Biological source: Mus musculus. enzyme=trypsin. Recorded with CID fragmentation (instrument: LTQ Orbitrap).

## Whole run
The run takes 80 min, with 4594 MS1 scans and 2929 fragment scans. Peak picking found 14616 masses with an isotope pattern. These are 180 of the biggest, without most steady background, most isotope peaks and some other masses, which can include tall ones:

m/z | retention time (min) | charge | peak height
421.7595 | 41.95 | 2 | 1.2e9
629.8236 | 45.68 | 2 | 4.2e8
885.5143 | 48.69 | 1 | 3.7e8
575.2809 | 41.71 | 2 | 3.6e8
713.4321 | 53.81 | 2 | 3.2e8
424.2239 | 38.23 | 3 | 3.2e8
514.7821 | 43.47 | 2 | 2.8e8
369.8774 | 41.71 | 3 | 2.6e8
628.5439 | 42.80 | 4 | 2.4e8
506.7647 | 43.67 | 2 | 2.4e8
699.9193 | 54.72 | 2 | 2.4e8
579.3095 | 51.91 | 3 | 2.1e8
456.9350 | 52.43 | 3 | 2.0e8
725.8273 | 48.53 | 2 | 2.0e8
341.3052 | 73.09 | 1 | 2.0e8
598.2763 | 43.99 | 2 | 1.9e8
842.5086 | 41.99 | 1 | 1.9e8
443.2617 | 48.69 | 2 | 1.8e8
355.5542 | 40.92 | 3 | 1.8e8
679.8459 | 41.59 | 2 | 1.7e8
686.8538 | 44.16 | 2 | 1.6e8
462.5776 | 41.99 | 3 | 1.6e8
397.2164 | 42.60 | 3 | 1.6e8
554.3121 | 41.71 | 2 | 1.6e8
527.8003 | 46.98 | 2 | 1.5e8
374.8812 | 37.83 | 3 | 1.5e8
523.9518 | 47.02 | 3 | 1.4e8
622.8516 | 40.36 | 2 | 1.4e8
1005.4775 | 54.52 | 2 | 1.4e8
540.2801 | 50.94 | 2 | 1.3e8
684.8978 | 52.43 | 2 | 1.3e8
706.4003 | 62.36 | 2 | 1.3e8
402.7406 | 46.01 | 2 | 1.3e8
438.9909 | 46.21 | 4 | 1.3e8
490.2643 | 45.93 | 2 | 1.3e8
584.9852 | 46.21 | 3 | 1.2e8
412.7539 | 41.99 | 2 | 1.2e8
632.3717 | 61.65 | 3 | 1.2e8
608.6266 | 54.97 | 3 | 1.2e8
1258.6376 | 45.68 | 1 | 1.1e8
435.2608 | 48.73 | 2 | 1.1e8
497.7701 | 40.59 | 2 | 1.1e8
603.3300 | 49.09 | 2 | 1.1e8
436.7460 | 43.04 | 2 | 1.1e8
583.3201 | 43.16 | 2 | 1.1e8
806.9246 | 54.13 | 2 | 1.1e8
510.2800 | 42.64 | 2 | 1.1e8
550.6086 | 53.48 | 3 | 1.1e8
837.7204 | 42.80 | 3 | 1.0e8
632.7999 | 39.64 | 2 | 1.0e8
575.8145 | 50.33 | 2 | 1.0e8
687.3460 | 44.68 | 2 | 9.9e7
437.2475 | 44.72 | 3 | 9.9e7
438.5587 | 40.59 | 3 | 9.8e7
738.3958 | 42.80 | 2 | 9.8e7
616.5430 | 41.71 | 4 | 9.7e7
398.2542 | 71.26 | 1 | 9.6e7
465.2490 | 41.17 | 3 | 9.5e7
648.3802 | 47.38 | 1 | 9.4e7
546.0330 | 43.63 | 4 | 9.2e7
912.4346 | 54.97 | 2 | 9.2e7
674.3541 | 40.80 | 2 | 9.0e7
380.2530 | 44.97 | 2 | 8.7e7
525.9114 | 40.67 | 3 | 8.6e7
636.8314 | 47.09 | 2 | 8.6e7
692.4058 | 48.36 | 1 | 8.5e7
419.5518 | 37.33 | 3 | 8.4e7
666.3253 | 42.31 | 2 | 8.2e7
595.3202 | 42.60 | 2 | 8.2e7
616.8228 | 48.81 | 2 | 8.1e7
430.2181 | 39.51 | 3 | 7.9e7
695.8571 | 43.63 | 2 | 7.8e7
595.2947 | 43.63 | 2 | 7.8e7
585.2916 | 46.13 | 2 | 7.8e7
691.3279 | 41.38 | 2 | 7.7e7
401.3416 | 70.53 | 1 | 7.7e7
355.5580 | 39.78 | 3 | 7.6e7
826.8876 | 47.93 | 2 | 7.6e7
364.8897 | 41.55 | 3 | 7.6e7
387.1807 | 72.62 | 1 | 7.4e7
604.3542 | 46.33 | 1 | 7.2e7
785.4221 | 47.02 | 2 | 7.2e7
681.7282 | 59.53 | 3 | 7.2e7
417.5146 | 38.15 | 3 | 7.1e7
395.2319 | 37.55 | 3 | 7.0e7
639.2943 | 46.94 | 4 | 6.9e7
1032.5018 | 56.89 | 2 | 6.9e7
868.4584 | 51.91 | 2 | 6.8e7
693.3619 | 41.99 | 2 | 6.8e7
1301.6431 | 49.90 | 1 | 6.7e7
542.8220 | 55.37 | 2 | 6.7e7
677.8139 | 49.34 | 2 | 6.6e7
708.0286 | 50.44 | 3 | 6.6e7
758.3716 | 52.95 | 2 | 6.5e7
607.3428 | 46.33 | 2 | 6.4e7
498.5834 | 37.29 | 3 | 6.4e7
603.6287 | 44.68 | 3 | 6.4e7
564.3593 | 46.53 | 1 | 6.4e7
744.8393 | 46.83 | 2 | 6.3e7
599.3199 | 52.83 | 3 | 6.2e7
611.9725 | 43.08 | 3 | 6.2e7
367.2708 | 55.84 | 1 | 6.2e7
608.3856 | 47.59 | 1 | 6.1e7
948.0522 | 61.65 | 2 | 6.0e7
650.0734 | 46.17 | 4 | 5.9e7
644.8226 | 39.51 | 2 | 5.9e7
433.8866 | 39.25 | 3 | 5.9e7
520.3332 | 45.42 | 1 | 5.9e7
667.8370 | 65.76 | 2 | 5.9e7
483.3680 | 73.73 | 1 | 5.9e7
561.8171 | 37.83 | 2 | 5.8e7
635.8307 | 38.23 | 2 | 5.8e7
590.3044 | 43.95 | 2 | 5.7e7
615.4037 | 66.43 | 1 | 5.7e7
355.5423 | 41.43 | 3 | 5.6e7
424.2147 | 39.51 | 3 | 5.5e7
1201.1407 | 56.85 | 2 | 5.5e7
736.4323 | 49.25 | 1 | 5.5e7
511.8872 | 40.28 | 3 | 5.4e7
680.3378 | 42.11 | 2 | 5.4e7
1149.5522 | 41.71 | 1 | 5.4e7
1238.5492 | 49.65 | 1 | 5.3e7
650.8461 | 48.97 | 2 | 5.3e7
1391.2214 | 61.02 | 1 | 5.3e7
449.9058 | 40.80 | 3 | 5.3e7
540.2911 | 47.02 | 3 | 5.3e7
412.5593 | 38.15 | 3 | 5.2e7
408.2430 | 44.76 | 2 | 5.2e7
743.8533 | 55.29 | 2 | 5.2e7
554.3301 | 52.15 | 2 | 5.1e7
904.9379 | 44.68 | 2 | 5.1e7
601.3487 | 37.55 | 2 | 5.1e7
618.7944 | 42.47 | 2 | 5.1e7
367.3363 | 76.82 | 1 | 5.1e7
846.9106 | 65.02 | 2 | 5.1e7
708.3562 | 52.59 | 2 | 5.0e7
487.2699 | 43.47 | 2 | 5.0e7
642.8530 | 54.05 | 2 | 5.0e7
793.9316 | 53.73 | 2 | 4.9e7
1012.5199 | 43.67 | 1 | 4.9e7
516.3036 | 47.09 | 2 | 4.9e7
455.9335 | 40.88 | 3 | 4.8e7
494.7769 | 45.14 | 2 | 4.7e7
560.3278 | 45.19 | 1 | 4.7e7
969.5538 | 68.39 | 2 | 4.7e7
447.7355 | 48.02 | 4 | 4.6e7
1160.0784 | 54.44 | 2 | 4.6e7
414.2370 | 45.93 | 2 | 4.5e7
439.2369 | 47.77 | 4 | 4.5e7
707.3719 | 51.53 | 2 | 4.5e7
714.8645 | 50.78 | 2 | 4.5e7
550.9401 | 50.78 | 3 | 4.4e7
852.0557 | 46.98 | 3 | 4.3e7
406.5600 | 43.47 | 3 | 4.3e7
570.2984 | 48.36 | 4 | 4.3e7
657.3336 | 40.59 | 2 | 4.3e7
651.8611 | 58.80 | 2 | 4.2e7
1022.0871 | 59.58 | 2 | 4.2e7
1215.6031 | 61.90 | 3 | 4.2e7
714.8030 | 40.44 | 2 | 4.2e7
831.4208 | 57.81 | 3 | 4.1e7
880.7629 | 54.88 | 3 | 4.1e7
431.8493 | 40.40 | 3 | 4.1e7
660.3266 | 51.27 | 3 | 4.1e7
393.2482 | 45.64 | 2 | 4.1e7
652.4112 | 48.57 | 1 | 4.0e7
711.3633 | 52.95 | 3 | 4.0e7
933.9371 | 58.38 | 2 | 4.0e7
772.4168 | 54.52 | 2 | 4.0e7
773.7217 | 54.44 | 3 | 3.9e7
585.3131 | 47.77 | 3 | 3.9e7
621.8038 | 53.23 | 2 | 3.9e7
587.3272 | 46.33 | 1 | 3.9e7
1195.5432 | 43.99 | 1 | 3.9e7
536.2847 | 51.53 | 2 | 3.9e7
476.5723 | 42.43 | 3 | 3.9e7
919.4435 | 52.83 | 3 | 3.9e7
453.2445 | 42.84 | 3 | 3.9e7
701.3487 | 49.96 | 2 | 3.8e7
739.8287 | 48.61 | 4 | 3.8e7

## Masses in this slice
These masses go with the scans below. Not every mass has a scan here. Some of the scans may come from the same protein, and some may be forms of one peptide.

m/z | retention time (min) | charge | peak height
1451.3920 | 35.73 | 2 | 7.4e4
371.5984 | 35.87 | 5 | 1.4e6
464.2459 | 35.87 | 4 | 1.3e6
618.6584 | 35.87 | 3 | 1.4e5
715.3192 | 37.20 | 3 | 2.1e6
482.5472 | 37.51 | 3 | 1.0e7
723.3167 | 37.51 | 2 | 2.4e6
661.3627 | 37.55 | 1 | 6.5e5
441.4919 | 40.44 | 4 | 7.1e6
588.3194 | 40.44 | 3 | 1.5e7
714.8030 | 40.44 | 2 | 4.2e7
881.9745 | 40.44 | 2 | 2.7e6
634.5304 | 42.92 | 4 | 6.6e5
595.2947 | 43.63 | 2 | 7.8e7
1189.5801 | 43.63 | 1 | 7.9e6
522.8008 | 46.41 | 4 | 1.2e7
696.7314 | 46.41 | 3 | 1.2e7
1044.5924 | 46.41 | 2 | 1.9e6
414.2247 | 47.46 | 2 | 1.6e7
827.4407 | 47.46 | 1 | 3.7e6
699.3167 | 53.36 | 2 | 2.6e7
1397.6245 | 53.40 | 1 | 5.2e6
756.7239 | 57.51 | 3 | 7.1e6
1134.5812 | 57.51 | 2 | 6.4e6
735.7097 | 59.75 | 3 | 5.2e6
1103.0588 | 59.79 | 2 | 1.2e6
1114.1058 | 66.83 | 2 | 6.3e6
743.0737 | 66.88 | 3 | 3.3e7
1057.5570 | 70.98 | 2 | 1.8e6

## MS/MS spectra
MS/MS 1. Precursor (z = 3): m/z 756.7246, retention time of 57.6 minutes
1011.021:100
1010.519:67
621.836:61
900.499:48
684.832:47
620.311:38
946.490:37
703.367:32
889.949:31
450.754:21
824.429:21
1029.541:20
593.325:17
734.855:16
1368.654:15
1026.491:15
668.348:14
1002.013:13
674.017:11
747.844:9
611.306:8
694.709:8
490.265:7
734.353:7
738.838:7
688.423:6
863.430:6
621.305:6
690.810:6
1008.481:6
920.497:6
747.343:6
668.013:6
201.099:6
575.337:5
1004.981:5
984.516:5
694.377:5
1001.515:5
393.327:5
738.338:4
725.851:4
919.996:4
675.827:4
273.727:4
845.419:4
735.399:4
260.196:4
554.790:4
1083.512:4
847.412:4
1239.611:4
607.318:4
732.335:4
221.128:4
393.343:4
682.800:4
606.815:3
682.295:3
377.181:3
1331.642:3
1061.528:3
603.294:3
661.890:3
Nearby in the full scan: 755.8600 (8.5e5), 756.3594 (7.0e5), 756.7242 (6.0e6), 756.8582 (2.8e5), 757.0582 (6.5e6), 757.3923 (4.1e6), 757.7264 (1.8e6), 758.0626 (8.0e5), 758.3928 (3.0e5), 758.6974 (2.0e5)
Interpretation: TFQLMELYGREPDLSLDIK
Confidence in the match: secure, 99%
Protein: Major urinary protein 3 (Mup3, P04939)
Labelled peaks:
221.13: a2
260.20: y2
377.18: b3
450.75: y8 2+
490.27: b4
575.34: y5
593.33: y10 2+
603.29: b5-H2O
611.31: b10-H2O 2+
620.31: b10 2+
621.31: b5
621.84: y11 2+
674.02: y17 3+
675.83: b11-H2O 2+
684.83: b11 2+
688.42: y6
703.37: y12 2+
732.34: b6-H2O
824.43: y14 2+
845.42: b7-H2O
847.41: b14 2+
863.43: b7
889.95: y15 2+
900.50: y8
946.49: y16 2+
1001.52: y17-H2O 2+
1002.01: y17-NH3 2+
1004.98: b17 2+
1008.48: b8-H2O
1010.52: y17 2+
1011.02: y17 2+ 13C
1026.49: b8
1029.54: y9
1061.53: b18 2+
1083.51: b9
1239.61: b10
1368.65: b11

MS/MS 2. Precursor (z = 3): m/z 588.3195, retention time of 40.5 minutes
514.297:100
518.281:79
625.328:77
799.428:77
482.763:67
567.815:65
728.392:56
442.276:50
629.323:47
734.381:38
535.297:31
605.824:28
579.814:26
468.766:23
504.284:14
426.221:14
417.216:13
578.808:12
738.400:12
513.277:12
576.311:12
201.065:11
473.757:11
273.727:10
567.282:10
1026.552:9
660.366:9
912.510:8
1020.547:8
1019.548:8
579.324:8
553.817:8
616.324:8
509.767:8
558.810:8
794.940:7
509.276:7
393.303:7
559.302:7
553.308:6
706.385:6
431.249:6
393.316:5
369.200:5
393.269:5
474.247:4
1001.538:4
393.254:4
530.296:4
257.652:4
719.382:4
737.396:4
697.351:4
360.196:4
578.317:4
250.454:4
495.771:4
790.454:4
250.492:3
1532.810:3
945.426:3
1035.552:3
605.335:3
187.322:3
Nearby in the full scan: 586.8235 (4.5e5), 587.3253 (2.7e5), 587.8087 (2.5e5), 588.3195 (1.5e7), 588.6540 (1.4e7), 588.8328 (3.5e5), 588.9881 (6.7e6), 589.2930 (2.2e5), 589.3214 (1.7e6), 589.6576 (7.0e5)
Interpretation: SSLKHPSNIAVDPIER
Confidence in the match: secure, 99%
Protein: Pro-epidermal growth factor (Egf, P01132)
Labelled peaks:
257.65: y4 2+
360.20: b7-H2O 2+
369.20: b7 2+
417.22: b8-H2O 2+
426.22: b8 2+
473.76: b9-H2O 2+
474.25: b9-NH3 2+
482.76: b9 2+
509.28: b10-H2O 2+
509.77: b10-NH3 2+
514.30: y4
518.28: b10 2+
530.30: y14 3+
535.30: b5-H2O
553.31: b5
558.81: b11-H2O 2+
559.30: b11-NH3 2+
567.82: b11 2+
605.82: y11 2+
616.32: b12-H2O 2+
625.33: b12 2+
629.32: y5
719.38: b7-H2O
728.39: y6
737.40: b7
738.40: y13 2+
794.94: y14 2+
799.43: y7
912.51: y8
1026.55: y9
1035.55: b10

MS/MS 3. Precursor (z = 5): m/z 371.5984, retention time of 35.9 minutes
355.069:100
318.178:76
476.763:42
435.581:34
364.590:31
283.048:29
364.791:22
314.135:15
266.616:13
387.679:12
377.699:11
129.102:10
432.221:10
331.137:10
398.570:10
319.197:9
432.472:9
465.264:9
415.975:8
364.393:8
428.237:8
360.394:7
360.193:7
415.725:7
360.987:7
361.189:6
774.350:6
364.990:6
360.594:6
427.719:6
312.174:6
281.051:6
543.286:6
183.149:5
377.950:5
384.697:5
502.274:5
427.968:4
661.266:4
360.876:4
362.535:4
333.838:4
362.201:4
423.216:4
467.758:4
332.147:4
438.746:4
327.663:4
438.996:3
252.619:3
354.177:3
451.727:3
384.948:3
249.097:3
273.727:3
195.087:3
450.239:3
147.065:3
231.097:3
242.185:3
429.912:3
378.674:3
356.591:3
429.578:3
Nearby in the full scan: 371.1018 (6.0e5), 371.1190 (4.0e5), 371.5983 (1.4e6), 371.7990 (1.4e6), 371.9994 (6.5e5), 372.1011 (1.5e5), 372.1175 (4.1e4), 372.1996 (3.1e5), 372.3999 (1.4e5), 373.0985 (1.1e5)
Interpretation: GHHEAELKPLAQSHATK
Confidence in the match: secure, 99%
Protein: Myoglobin (MB, P68082, Equus caballus), a common contaminant
Labelled peaks:
129.10: y1-H2O
195.09: b2
231.10: b4 2+
266.62: b5 2+
314.14: b3-H2O
318.18: y9 3+
319.20: y3
327.66: y6-NH3 2+
331.14: b6 2+
332.15: b3
333.84: b9 3+
360.19: y16 5+
360.39: y16 5+ 13C
360.59: y16 5+ 13C2
360.88: y10 3+
378.67: b7-H2O 2+
387.68: b7 2+
398.57: y11 3+
428.24: y8 2+
451.73: b8 2+
465.26: y13 3+
467.76: y9-H2O 2+
476.76: y9 2+
543.29: y5
661.27: b6
774.35: b7

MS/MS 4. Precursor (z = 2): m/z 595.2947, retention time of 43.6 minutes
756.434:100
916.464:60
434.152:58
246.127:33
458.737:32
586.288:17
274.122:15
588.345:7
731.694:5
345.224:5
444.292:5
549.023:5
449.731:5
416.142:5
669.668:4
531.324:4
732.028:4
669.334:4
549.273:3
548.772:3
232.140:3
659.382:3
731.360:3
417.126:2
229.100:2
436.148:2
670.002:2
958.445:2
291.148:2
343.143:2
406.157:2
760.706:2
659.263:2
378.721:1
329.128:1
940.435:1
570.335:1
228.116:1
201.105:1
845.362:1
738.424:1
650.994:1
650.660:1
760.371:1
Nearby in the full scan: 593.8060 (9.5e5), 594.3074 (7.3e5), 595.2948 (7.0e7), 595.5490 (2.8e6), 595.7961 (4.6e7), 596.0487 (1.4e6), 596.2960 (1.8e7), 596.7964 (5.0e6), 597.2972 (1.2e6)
Interpretation: C(+57.02)IC(+57.02)PAGSVLGR
Confidence in the match: secure, 99%
Protein: Pro-epidermal growth factor (Egf, P01132)
Labelled peaks:
232.14: y2
246.13: a2
274.12: b2
329.13: internal C(+57.02)PA
345.22: y3
378.72: y8 2+
406.16: a3
416.14: b3-H2O
434.15: b3
444.29: y4
449.73: y9-H2O 2+
458.74: y9 2+
531.32: y5
570.34: y6-H2O
586.29: parent-H2O 2+
588.35: y6
659.26: b6
659.38: y7
738.42: y8-H2O
756.43: y8
845.36: b8
916.46: y9
940.44: b9-H2O
958.45: b9

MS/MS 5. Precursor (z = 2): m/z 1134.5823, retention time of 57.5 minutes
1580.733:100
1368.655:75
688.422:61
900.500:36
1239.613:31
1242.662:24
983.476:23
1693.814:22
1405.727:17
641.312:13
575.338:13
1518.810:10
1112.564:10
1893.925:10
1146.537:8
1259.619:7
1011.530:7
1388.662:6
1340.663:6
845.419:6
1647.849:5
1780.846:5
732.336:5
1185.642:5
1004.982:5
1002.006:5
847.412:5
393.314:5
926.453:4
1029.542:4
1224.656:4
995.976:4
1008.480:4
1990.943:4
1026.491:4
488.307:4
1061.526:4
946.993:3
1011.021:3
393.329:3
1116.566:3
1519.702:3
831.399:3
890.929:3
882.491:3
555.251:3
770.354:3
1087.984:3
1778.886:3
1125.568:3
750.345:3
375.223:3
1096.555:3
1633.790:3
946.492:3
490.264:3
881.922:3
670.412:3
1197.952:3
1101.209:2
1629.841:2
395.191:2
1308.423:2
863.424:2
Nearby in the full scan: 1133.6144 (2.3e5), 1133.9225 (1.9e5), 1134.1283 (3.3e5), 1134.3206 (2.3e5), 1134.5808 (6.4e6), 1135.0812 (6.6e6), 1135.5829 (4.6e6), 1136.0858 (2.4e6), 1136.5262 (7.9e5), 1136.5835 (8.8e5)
The same neutral mass as scan 1, in a different charge state and at about the same time. The peaks in common include scan 1's b14 2+, b17 2+, b18 2+, y5, y6, y8, y9 and y16 2+.
Interpretation: TFQLMELYGREPDLSLDIK
Confidence in the match: secure, 99%
Protein: Major urinary protein 3 (Mup3, P04939)
Labelled peaks:
375.22: y3
488.31: y4
490.26: b4
575.34: y5
641.31: internal PDLSLD
670.41: y6-H2O
688.42: y6
732.34: b6-H2O
750.35: b6
845.42: b7-H2O
847.41: b14 2+
863.42: b7
881.92: b15-H2O 2+
882.49: y8-H2O
890.93: b15 2+
900.50: y8
946.49: y16 2+
946.99: y16 2+ 13C
995.98: b17-H2O 2+
1002.01: y17-NH3 2+
1004.98: b17 2+
1008.48: b8-H2O
1011.53: y9-H2O
1026.49: b8
1029.54: y9
1061.53: b18 2+
1125.57: parent-H2O 2+
1185.64: y10
1224.66: y11-H2O
1239.61: b10
1242.66: y11
1340.66: a11
1368.66: b11
1405.73: y12
1518.81: y13
1580.73: b13
1629.84: y14-H2O
1647.85: y14
1693.81: b14
1778.89: y15
1780.85: b15
1893.93: b16
1990.94: b17-H2O

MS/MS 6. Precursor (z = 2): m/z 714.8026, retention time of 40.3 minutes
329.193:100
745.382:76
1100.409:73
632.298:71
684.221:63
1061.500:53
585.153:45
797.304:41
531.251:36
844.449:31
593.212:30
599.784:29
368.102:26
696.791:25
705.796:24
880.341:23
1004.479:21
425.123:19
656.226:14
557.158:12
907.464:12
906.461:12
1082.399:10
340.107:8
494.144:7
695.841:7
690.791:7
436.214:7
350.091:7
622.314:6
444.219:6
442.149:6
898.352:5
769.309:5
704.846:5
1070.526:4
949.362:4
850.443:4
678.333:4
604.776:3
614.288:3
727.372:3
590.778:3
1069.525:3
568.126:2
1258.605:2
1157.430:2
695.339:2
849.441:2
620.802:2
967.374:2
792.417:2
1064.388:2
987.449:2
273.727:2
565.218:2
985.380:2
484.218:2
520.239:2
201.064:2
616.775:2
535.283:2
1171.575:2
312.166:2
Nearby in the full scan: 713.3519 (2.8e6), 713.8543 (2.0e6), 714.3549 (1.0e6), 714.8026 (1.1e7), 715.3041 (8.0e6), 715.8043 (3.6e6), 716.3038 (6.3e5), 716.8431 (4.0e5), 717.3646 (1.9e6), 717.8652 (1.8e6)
Interpretation: C(+39.99)SHGC(+57.02)VLTSDGPR
Confidence in the match: favoured, 75%
Protein: Pro-epidermal growth factor (Egf, P01132), if the peptide is right
Labelled peaks:
312.17: y3-NH3
329.19: y3
340.11: a3
350.09: b3-H2O
368.10: b3
425.12: b4
442.15: internal SHGC(+57.02)
444.22: y4
531.25: y5
557.16: a5
585.15: b5
590.78: y11-H2O 2+
599.78: y11 2+
614.29: y6-H2O
632.30: y6
656.23: a6
684.22: b6
705.80: parent-H2O 2+
727.37: y7-H2O
745.38: y7
769.31: a7
797.30: b7
844.45: y8
880.34: b8-H2O
898.35: b8
967.37: b9-H2O
985.38: b9
987.45: y9-NH3
1004.48: y9
1061.50: y10
1082.40: b10-H2O
1100.41: b10
1157.43: b11

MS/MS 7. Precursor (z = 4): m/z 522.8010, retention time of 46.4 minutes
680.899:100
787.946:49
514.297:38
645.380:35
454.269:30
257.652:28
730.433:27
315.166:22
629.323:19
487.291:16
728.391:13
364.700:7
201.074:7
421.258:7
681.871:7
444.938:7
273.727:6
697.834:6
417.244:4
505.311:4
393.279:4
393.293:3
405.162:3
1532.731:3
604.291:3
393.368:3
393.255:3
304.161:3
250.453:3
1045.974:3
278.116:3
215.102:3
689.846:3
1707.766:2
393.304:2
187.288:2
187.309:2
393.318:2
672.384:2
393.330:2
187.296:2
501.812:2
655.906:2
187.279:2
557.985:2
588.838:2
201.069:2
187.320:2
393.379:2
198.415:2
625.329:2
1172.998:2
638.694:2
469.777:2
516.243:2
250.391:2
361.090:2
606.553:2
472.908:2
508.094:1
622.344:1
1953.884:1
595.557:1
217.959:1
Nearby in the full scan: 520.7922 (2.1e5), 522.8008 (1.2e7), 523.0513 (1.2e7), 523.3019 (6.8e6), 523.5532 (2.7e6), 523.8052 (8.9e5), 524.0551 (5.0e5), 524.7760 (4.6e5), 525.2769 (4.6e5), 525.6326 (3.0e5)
Against scan 2, this peptide measures about 325.24 Da heavier. The peaks in common include scan 2's y4, y4 2+, y5 and y6. Moved by the same mass, divided by the ion's charge: that scan's b8 2+ to 588.84 (b11 2+ here), b9 2+ to 645.38 (b12 2+ here), b10 2+ to 680.90 (b13 2+ here), b11 2+ to 730.43 (b14 2+ here), b12 2+ to 787.95 (b15 2+ here).
Interpretation: VLLSSLKHPSNIAVDPIER
Confidence in the match: probable, 90%
Protein: Pro-epidermal growth factor (Egf, P01132)
Labelled peaks:
215.10: internal VD
257.65: y4 2+
304.16: y2
315.17: y5 2+
364.70: y6 2+
417.24: y3
454.27: b13 3+
487.29: b14 3+
514.30: y4
557.99: b16 3+
588.84: b11 2+
629.32: y5
638.69: b18 3+
645.38: b12 2+
672.38: b13-NH3 2+
680.90: b13 2+
728.39: y6
730.43: b14 2+
787.95: b15 2+

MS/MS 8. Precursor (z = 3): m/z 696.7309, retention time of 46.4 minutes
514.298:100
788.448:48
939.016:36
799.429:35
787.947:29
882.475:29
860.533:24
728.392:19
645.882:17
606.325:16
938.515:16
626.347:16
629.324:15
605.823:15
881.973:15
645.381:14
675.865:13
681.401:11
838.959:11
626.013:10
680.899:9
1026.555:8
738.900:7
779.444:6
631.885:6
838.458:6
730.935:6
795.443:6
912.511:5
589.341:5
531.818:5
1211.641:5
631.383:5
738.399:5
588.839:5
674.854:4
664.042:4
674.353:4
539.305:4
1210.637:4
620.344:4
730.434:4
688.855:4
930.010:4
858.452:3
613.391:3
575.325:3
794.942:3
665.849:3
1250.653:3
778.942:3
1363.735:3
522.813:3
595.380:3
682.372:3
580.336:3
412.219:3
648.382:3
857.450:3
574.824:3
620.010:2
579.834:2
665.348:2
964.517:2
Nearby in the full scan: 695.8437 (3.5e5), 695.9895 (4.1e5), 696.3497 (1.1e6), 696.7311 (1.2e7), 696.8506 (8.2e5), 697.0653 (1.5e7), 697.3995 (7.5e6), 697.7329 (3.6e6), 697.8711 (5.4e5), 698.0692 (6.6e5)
The same neutral mass as scan 7, in a different charge state and at about the same time. Shared peaks include scan 7's b11 2+, b12 2+, b13 2+, b14 2+, b15 2+, y4, y5 and y6.
Interpretation: VLLSSLKHPSNIAVDPIER
Confidence in the match: secure, 99%
Protein: Pro-epidermal growth factor (Egf, P01132)
Labelled peaks:
412.22: internal PSNI
514.30: y4
522.81: b10-H2O 2+
531.82: b10 2+
579.83: b11-H2O 2+
580.34: b11-H2O 2+ 13C
588.84: b11 2+
589.34: b11 2+ 13C
595.38: b6-H2O
605.82: y11 2+
606.33: y11 2+ 13C
613.39: b6
626.01: y17 3+
626.35: y17 3+ 13C
629.32: y5
645.38: b12 2+
645.88: b12 2+ 13C
665.35: y12-H2O 2+
665.85: y12-H2O 2+ 13C
674.35: y12 2+
674.85: y12 2+ 13C
680.90: b13 2+
681.40: b13 2+ 13C
728.39: y6
730.43: b14 2+
730.94: b14 2+ 13C
738.40: y13 2+
738.90: y13 2+ 13C
778.94: b15-H2O 2+
787.95: b15 2+
788.45: b15 2+ 13C
794.94: y14 2+
795.44: y14 2+ 13C
799.43: y7
838.46: y15 2+
838.96: y15 2+ 13C
860.53: b8-H2O
881.97: y16 2+
882.48: y16 2+ 13C
912.51: y8
930.01: y17-NH3 2+
938.52: y17 2+
939.02: y17 2+ 13C
1026.56: y9
1210.64: y11
1211.64: y11 13C

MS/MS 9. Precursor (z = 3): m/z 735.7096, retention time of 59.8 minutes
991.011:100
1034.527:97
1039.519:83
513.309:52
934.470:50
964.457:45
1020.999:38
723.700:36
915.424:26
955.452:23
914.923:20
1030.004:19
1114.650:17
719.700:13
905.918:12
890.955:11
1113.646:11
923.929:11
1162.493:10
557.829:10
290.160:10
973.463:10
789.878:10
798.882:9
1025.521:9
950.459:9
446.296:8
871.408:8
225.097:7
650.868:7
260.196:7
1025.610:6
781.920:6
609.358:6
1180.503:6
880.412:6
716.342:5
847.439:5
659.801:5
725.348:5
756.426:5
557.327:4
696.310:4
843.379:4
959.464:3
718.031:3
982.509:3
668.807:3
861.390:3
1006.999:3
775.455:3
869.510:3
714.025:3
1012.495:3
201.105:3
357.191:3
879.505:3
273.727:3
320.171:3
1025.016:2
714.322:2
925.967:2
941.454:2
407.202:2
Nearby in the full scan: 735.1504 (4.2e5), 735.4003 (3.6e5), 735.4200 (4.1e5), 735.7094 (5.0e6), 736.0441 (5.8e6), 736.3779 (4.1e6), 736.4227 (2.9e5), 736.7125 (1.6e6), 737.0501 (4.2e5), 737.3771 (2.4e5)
Interpretation: HSLSSMAFFGDRIFYSVLK
Confidence in the match: secure, 99%
Protein: Pro-epidermal growth factor (Egf, P01132)
Labelled peaks:
225.10: b2
260.20: y2
320.17: b3-H2O
407.20: b4-H2O
446.30: y4
513.31: y8 2+
609.36: y5
659.80: b12-H2O 2+
668.81: b12 2+
696.31: b7-H2O
714.32: b7
716.34: b13-H2O 2+
725.35: b13 2+
756.43: y6
781.92: y13 2+
789.88: b14-H2O 2+
798.88: b14 2+
843.38: b8-H2O
847.44: y14 2+
861.39: b8
869.51: y7
871.41: b15-H2O 2+
880.41: b15 2+
890.96: y15 2+
914.92: b16-H2O 2+
915.42: b16-NH3 2+
923.93: b16 2+
934.47: y16 2+
964.46: b17-H2O 2+
973.46: b17 2+
991.01: y17 2+
1021.00: b18-H2O 2+
1025.52: y18-H2O 2+
1025.61: y8
1030.00: b18 2+
1034.53: y18 2+
1162.49: b11-H2O
1180.50: b11

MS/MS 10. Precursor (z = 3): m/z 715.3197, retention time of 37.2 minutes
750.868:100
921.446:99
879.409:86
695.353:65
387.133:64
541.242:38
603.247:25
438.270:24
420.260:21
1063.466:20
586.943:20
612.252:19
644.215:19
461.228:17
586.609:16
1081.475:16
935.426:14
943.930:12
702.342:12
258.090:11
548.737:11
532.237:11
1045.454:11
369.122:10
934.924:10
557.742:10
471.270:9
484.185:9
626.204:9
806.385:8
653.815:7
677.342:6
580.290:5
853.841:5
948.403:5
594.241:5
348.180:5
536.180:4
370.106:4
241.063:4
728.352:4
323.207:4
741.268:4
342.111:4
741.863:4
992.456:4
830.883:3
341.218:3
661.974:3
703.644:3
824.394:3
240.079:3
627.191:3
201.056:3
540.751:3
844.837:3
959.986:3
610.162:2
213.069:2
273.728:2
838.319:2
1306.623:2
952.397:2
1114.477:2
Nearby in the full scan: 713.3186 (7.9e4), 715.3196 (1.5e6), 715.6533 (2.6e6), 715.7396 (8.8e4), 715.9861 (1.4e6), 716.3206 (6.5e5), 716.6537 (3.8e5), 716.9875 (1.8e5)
Interpretation: C(+57.02)PEPC(+57.02)PPPKC(+57.02)PEPC(+57.02)PPPK
Confidence in the match: secure, 99%
Protein: Small proline-rich protein 2H (Sprr2h, O70559) (or a close relative)
Labelled peaks:
240.08: b2-H2O
258.09: b2
323.21: y3-H2O
341.22: y3
348.18: y6 2+
369.12: b3-H2O
387.13: b3
420.26: y4-H2O
438.27: y4
461.23: y8 2+
484.19: b4
532.24: b9 2+
541.24: y9 2+
580.29: internal PPPKC(+57.02)
586.61: y15 3+
586.94: y15 3+ 13C
603.25: b10-H2O 2+
612.25: b10 2+
626.20: b5-H2O
644.22: b5
653.82: y11 2+
661.97: y17 3+
677.34: internal PC(+57.02)PPPK
695.35: y6
702.34: y12 2+
741.27: b6
741.86: y13-H2O 2+
750.87: y13 2+
806.39: y7-H2O
824.39: y7
830.88: y14 2+
838.32: b7
844.84: b14-H2O 2+
853.84: b14 2+
879.41: y15 2+
921.45: y8
934.92: y16-H2O 2+
935.43: y16-NH3 2+
943.93: y16 2+
992.46: y17 2+
1045.45: b9-H2O
1063.47: b9
1081.48: y9
1306.62: y11

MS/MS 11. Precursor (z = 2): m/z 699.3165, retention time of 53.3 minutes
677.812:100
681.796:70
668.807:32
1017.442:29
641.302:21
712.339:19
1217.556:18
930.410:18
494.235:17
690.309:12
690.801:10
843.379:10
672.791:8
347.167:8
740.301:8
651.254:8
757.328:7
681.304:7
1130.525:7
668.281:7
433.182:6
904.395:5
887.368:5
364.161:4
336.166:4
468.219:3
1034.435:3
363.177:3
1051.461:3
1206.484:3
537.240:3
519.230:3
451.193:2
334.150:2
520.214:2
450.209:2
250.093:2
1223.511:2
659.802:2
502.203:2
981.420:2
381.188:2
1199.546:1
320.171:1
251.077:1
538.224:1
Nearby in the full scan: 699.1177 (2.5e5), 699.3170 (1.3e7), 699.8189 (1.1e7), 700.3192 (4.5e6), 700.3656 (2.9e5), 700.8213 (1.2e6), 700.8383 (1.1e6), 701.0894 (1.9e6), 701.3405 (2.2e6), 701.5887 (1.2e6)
Interpretation: (+43.01)-HSLSSMAFFGDR
Confidence in the match: probable, 90%
Protein: Pro-epidermal growth factor (Egf, P01132)
Labelled peaks:
250.09: b2-H2O
347.17: y3
363.18: b3-H2O
381.19: b3
450.21: b4-H2O
468.22: b4
494.24: y4
537.24: b5-H2O
641.30: y5
668.28: b6-H2O
690.31: parent-H2O 2+
690.80: parent-NH3 2+
712.34: y6
757.33: b7
843.38: y7
904.40: b8
930.41: y8
1017.44: y9
1051.46: b9
1130.53: y10
1199.55: y11-H2O
1217.56: y11
1223.51: b11

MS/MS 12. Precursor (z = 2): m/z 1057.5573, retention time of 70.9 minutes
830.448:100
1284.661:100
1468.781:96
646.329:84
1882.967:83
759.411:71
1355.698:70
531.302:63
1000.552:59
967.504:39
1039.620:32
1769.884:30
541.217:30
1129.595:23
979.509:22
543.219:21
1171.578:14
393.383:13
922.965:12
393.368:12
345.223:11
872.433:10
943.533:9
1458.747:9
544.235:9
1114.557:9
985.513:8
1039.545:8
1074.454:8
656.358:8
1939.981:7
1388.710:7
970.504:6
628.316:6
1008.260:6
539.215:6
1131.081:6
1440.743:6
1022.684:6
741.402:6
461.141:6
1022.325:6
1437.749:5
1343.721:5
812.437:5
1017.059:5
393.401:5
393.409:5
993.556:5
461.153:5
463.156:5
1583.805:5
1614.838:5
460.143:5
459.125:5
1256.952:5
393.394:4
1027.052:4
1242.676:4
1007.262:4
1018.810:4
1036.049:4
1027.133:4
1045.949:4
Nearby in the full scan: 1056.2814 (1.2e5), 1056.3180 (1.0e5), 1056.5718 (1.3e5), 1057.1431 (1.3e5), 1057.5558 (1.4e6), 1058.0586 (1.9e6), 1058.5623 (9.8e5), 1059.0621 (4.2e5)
Interpretation: (+43.01)-LITEGVDTLEGLALDWIGR
Confidence in the match: probable, 85%
Protein: Pro-epidermal growth factor (Egf, P01132)
Labelled peaks:
345.22: y3
531.30: y4
628.32: y5-H2O
646.33: y5
656.36: b6
741.40: y6-H2O
759.41: y6
812.44: y7-H2O
830.45: y7
872.43: b8
922.97: y17 2+
943.53: y8
967.50: b9-H2O
970.50: y18-H2O 2+
979.51: y18 2+
985.51: b9
1000.55: y9
1114.56: b10
1129.60: y10
1171.58: b11
1242.68: y11
1284.66: b12
1343.72: y12
1355.70: b13
1440.74: y13-H2O
1458.75: y13
1468.78: b14
1583.81: b15
1614.84: y15
1769.88: b16
1882.97: b17
1939.98: b18

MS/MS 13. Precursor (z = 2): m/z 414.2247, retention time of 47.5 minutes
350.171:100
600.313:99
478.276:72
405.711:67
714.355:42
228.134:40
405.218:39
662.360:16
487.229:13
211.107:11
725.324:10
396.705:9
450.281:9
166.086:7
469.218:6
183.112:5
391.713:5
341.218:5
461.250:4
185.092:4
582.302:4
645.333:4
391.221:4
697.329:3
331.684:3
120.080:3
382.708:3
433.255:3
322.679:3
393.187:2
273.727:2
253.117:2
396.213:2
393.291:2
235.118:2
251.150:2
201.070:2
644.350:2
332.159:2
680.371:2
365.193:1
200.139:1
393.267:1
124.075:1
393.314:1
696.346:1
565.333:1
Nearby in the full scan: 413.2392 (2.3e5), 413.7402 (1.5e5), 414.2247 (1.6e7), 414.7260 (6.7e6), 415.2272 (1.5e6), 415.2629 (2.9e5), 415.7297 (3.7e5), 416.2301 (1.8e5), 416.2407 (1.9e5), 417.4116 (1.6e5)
Interpretation: INLHPSF
Confidence in the match: secure, 99%
Protein: Pro-epidermal growth factor (Egf, P01132)
Labelled peaks:
120.08: imm(F)
166.09: y1
185.09: internal PS
200.14: a2
211.11: b2-NH3
228.13: b2
235.12: internal HP
251.15: internal LH
253.12: y2
322.68: b6-H2O 2+
331.68: b6 2+
332.16: y3-H2O
341.22: b3
350.17: y3
365.19: internal NLH
405.22: parent-H2O 2+
405.71: parent-NH3 2+
450.28: a4
461.25: b4-NH3
469.22: y4-H2O
478.28: b4
487.23: y4
582.30: y5-H2O
600.31: y5
644.35: b6-H2O
645.33: b6-NH3
662.36: b6
696.35: y6-H2O
697.33: y6-NH3
714.36: y6

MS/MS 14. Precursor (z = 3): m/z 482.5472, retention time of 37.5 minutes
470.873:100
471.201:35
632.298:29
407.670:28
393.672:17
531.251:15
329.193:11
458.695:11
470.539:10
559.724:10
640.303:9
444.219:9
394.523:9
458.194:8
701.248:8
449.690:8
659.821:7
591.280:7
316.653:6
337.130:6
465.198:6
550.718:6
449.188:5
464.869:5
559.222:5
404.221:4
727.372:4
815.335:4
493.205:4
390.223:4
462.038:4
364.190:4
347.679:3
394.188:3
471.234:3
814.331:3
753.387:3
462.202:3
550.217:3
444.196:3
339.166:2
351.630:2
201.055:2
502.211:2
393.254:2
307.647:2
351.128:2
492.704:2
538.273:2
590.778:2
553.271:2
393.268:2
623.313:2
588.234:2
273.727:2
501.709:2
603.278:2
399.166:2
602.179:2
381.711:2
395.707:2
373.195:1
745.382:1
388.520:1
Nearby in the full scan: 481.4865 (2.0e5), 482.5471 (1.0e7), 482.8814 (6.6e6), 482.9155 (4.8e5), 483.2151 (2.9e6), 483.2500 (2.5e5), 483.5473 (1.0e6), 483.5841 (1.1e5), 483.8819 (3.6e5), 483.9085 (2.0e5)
Interpretation: C(+57.02)SHGC(+57.02)VLTSDGPR
Confidence in the match: secure, 99%
Protein: Pro-epidermal growth factor (Egf, P01132)
Labelled peaks:
307.65: y6-H2O 2+
316.65: y6 2+
329.19: y3
351.13: b6 2+
364.19: y7-H2O 2+
373.20: y7 2+
407.67: b7 2+
444.22: y4
449.19: b8-H2O 2+
458.19: b8 2+
492.70: b9-H2O 2+
501.71: b9 2+
531.25: y5
550.22: b10-H2O 2+
559.22: b10 2+
590.78: y11-H2O 2+
602.18: b5
632.30: y6
701.25: b6
727.37: y7-H2O
745.38: y7
814.33: b7
Likely interfering peptide: KIEDHAISYTNR (3+, m/z 482.92): y4 553.27, b5 623.31, y5 640.30, y6 753.39

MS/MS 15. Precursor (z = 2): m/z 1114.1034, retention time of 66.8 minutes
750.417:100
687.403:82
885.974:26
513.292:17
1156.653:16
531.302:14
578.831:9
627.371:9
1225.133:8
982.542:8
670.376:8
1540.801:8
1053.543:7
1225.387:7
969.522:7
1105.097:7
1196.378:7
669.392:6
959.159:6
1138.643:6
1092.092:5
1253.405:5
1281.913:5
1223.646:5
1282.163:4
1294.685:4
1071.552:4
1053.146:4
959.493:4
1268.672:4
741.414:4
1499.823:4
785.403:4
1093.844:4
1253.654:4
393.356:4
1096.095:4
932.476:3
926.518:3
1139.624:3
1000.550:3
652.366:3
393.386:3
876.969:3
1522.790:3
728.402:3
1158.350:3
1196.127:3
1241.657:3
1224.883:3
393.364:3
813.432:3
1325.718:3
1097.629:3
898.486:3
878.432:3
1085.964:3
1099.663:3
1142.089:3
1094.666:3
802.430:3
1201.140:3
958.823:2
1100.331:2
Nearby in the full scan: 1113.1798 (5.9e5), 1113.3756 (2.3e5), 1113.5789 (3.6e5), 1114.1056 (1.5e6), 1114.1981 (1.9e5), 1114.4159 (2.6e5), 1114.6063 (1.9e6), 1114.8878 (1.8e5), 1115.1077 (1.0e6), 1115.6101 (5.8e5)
Interpretation: LITEGVDTLEGLALDWIGRR
Confidence in the match: probable, 90%
Protein: Pro-epidermal growth factor (Egf, P01132)
Labelled peaks:
513.29: internal WIGR
578.83: y10 2+
670.38: y5-NH3
687.40: y5
741.41: y13-H2O 2+
750.42: y13 2+
785.40: y6-NH3
802.43: y6
876.97: y16-H2O 2+
885.97: y16 2+
898.49: y7-NH3
969.52: y8-NH3
1053.54: b10-H2O
1071.55: b10
1105.10: parent-H2O 2+
1138.64: y10-H2O
1139.62: y10-NH3
1156.65: y10
1223.65: b12-H2O
1241.66: b12
1268.67: y11-NH3
1294.69: b13-H2O
1499.82: y13
1522.79: b15-H2O
1540.80: b15

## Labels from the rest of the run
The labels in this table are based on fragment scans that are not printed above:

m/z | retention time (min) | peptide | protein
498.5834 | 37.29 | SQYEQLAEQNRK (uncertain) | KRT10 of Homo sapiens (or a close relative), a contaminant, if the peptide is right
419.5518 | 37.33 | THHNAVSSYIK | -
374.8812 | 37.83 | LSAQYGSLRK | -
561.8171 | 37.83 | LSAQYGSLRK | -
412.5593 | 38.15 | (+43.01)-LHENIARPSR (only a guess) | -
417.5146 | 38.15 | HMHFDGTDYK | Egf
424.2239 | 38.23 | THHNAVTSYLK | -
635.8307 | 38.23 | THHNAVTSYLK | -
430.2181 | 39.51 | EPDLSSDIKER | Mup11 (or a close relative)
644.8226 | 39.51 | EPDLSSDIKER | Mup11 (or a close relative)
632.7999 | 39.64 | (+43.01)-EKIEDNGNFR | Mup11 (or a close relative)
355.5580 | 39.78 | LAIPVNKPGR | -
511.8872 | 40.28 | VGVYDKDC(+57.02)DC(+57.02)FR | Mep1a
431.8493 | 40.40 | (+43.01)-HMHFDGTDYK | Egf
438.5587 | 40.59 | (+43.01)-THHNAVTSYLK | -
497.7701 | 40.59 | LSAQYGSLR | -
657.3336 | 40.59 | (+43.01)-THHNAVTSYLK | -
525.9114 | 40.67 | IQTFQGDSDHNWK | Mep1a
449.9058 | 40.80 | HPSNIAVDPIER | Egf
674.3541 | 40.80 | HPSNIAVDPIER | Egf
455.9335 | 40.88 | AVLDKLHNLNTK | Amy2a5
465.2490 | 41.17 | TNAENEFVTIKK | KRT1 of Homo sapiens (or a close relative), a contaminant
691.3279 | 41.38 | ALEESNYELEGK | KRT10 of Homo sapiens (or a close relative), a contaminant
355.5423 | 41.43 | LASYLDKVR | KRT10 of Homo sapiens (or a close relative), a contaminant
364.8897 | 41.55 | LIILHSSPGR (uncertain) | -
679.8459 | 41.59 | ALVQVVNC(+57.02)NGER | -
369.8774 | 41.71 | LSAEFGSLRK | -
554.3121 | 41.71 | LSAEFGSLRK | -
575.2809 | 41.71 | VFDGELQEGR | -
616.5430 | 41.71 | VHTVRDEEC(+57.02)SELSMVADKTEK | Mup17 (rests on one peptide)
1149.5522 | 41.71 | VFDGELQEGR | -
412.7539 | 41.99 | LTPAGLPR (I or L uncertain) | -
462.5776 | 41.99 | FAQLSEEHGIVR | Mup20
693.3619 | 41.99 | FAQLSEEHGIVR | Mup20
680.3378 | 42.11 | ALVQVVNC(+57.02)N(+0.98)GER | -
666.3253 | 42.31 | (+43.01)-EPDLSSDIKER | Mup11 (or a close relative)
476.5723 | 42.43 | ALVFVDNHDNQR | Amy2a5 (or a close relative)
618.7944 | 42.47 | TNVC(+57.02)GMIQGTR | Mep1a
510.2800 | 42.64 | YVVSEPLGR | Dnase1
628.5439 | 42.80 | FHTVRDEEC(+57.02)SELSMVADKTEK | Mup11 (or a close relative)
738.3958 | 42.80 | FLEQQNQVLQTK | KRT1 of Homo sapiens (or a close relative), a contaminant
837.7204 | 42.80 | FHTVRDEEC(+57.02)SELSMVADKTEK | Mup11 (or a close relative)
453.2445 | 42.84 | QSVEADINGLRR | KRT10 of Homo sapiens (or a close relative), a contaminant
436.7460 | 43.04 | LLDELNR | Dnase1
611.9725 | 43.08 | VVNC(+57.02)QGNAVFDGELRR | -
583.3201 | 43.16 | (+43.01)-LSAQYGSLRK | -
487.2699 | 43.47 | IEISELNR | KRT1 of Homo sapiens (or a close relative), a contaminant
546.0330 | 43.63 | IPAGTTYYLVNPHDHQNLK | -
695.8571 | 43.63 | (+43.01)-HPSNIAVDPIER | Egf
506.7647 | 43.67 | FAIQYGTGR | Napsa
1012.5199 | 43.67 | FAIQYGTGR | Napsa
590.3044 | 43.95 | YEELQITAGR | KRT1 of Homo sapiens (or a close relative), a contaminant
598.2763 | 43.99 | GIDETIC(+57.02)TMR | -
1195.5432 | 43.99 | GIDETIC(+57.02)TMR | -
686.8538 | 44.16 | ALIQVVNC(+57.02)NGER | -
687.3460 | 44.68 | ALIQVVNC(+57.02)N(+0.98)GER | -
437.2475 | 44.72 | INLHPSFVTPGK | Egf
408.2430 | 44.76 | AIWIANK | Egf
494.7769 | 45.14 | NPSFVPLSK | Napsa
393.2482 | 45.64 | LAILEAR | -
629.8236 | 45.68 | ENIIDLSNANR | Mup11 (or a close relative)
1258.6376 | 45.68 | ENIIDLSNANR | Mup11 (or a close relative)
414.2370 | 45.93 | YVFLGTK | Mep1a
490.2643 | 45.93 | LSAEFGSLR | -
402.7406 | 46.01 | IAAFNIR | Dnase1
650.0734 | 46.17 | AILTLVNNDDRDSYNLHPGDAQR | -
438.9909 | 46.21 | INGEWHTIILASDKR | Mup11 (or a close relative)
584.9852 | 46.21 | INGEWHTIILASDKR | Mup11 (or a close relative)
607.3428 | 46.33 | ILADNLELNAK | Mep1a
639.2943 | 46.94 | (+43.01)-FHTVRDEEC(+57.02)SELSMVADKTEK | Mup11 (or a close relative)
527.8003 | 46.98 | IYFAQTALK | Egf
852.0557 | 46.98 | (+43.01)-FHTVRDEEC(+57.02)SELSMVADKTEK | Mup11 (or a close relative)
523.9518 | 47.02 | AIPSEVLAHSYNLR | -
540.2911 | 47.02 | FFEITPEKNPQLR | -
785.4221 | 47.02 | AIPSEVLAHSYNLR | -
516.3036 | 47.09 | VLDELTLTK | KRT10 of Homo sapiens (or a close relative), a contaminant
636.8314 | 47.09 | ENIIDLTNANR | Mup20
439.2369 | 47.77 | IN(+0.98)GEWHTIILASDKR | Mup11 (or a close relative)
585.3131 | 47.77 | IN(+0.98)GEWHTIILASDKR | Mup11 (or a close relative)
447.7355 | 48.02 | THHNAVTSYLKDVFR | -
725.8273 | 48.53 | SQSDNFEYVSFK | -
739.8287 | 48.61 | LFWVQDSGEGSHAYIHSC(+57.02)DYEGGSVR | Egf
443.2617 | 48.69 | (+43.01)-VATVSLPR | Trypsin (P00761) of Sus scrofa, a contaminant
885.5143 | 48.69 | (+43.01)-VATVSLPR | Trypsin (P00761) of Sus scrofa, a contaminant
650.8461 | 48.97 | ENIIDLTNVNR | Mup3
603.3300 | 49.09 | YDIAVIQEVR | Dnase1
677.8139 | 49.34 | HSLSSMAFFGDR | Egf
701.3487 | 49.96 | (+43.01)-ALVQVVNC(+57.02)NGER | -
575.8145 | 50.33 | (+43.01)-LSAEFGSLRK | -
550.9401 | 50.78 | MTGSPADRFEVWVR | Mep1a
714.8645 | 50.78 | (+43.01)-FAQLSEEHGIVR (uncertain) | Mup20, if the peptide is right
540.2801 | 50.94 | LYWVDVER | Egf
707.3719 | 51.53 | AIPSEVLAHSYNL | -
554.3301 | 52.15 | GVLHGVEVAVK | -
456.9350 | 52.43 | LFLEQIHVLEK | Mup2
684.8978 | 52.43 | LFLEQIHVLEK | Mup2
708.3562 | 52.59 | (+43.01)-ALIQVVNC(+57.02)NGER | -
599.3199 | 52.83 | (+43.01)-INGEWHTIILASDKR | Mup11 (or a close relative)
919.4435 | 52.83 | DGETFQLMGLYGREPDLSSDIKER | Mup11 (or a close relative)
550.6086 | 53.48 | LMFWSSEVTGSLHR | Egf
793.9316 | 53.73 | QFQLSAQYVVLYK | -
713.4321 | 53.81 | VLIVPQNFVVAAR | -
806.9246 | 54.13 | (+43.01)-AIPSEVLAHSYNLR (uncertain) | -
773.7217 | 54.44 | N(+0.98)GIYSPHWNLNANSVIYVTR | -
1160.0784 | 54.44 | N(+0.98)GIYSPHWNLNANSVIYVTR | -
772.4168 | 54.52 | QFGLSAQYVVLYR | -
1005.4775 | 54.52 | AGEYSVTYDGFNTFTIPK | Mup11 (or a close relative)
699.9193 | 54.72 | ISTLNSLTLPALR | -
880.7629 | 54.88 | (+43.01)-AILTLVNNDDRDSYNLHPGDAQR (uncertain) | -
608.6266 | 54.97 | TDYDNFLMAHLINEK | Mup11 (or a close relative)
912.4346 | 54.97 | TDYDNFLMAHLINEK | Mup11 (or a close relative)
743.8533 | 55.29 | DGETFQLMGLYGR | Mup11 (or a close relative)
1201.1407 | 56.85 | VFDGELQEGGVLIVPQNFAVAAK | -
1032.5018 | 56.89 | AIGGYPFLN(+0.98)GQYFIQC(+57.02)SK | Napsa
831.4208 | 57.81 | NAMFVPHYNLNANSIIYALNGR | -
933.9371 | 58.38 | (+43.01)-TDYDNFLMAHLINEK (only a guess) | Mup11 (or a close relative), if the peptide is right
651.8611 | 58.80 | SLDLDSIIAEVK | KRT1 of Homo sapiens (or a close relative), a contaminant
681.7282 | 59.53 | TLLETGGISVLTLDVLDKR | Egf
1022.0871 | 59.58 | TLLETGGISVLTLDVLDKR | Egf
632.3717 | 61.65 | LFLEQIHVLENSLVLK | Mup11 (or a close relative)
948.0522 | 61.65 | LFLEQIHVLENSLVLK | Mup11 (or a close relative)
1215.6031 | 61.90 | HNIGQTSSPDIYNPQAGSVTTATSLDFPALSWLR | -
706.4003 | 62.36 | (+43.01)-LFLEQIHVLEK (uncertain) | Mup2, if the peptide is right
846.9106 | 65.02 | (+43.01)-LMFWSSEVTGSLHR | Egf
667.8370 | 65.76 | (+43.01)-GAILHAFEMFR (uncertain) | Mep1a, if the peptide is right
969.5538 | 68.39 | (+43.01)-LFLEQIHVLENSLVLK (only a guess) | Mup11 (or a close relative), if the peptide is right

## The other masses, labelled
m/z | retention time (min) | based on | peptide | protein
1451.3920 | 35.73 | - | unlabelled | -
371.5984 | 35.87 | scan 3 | GHHEAELKPLAQSHATK | MB of Equus caballus, a contaminant
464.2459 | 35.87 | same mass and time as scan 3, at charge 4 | GHHEAELKPLAQSHATK | MB of Equus caballus, a contaminant
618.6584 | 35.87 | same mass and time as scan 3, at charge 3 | GHHEAELKPLAQSHATK | MB of Equus caballus, a contaminant
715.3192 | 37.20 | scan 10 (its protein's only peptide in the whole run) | C(+57.02)PEPC(+57.02)PPPKC(+57.02)PEPC(+57.02)PPPK | Sprr2h (or a close relative) (rests on one peptide)
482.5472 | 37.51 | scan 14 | C(+57.02)SHGC(+57.02)VLTSDGPR | Egf
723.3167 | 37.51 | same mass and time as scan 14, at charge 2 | C(+57.02)SHGC(+57.02)VLTSDGPR | Egf
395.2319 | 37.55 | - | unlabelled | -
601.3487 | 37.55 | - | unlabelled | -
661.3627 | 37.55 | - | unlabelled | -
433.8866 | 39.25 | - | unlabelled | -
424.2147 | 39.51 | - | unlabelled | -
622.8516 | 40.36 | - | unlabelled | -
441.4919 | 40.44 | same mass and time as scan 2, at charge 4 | SSLKHPSNIAVDPIER | Egf
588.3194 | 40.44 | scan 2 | SSLKHPSNIAVDPIER | Egf
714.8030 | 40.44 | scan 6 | C(+39.99)SHGC(+57.02)VLTSDGPR (uncertain) | Egf, if the peptide is right
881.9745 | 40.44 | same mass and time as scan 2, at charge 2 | SSLKHPSNIAVDPIER | Egf
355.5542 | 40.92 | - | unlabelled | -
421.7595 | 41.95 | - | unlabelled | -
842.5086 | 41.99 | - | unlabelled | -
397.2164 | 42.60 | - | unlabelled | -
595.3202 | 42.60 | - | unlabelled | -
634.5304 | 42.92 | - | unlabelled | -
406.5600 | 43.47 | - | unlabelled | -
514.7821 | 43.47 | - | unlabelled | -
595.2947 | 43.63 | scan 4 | C(+57.02)IC(+57.02)PAGSVLGR | Egf
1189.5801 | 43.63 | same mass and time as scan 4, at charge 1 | C(+57.02)IC(+57.02)PAGSVLGR | Egf
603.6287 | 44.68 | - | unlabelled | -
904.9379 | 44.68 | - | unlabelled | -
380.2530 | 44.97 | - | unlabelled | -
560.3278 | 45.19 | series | probably a PEG-type polymer or detergent, one of a series 44.026 Da apart in neutral mass | -
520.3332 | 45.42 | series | probably a PEG-type polymer or detergent, one of a series 44.026 Da apart in neutral mass | -
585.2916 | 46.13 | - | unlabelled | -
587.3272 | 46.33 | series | probably a PEG-type polymer or detergent, one of a series 44.026 Da apart in neutral mass | -
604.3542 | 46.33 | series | probably a PEG-type polymer or detergent, one of a series 44.026 Da apart in neutral mass | -
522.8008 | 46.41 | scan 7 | VLLSSLKHPSNIAVDPIER | Egf
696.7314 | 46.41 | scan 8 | VLLSSLKHPSNIAVDPIER | Egf
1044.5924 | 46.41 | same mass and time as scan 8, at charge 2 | VLLSSLKHPSNIAVDPIER | Egf
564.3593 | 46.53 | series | probably a PEG-type polymer or detergent, one of a series 44.026 Da apart in neutral mass | -
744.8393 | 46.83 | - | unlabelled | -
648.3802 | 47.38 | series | probably a PEG-type polymer or detergent, one of a series 44.026 Da apart in neutral mass | -
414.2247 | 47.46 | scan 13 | INLHPSF | Egf
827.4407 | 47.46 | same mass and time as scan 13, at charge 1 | INLHPSF | Egf
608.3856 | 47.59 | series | probably a PEG-type polymer or detergent, one of a series 44.026 Da apart in neutral mass | -
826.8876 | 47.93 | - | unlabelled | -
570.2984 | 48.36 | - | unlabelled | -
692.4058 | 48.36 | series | probably a PEG-type polymer or detergent, one of a series 44.026 Da apart in neutral mass | -
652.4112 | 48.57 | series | probably a PEG-type polymer or detergent, one of a series 44.026 Da apart in neutral mass | -
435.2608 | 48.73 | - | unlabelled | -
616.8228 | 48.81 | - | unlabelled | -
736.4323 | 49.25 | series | probably a PEG-type polymer or detergent, one of a series 44.026 Da apart in neutral mass | -
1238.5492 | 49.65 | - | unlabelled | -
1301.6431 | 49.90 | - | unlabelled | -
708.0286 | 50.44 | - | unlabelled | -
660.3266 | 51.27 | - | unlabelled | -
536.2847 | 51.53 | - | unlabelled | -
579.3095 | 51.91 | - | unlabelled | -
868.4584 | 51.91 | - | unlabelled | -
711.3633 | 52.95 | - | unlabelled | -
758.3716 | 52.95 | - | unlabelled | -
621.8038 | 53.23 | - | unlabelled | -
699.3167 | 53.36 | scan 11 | (+43.01)-HSLSSMAFFGDR | Egf
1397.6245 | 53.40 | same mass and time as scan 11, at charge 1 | (+43.01)-HSLSSMAFFGDR | Egf
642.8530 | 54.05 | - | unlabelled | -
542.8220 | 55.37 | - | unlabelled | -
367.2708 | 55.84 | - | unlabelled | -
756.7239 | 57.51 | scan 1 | TFQLMELYGREPDLSLDIK | Mup3
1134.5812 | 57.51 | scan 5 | TFQLMELYGREPDLSLDIK | Mup3
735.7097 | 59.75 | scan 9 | HSLSSMAFFGDRIFYSVLK | Egf
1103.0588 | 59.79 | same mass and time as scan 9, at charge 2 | HSLSSMAFFGDRIFYSVLK | Egf
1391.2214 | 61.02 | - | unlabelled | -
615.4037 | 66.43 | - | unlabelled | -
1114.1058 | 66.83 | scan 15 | LITEGVDTLEGLALDWIGRR | Egf
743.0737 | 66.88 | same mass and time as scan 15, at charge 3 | LITEGVDTLEGLALDWIGRR | Egf
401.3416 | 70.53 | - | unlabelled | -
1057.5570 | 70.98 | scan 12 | (+43.01)-LITEGVDTLEGLALDWIGR | Egf
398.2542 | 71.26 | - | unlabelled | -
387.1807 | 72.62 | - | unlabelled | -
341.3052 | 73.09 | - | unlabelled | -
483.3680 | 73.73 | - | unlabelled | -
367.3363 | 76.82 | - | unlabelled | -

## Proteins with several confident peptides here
- Scans 2, 4, 7, 8, 9, 11, 12, 13, 14 and 15: 9 peptides of Pro-epidermal growth factor (Egf, P01132). These scans cover residues 159-177, 253-271, 289-295, 414-437 and 555-574 of its 1217 residues. Scan 6 may belong here too.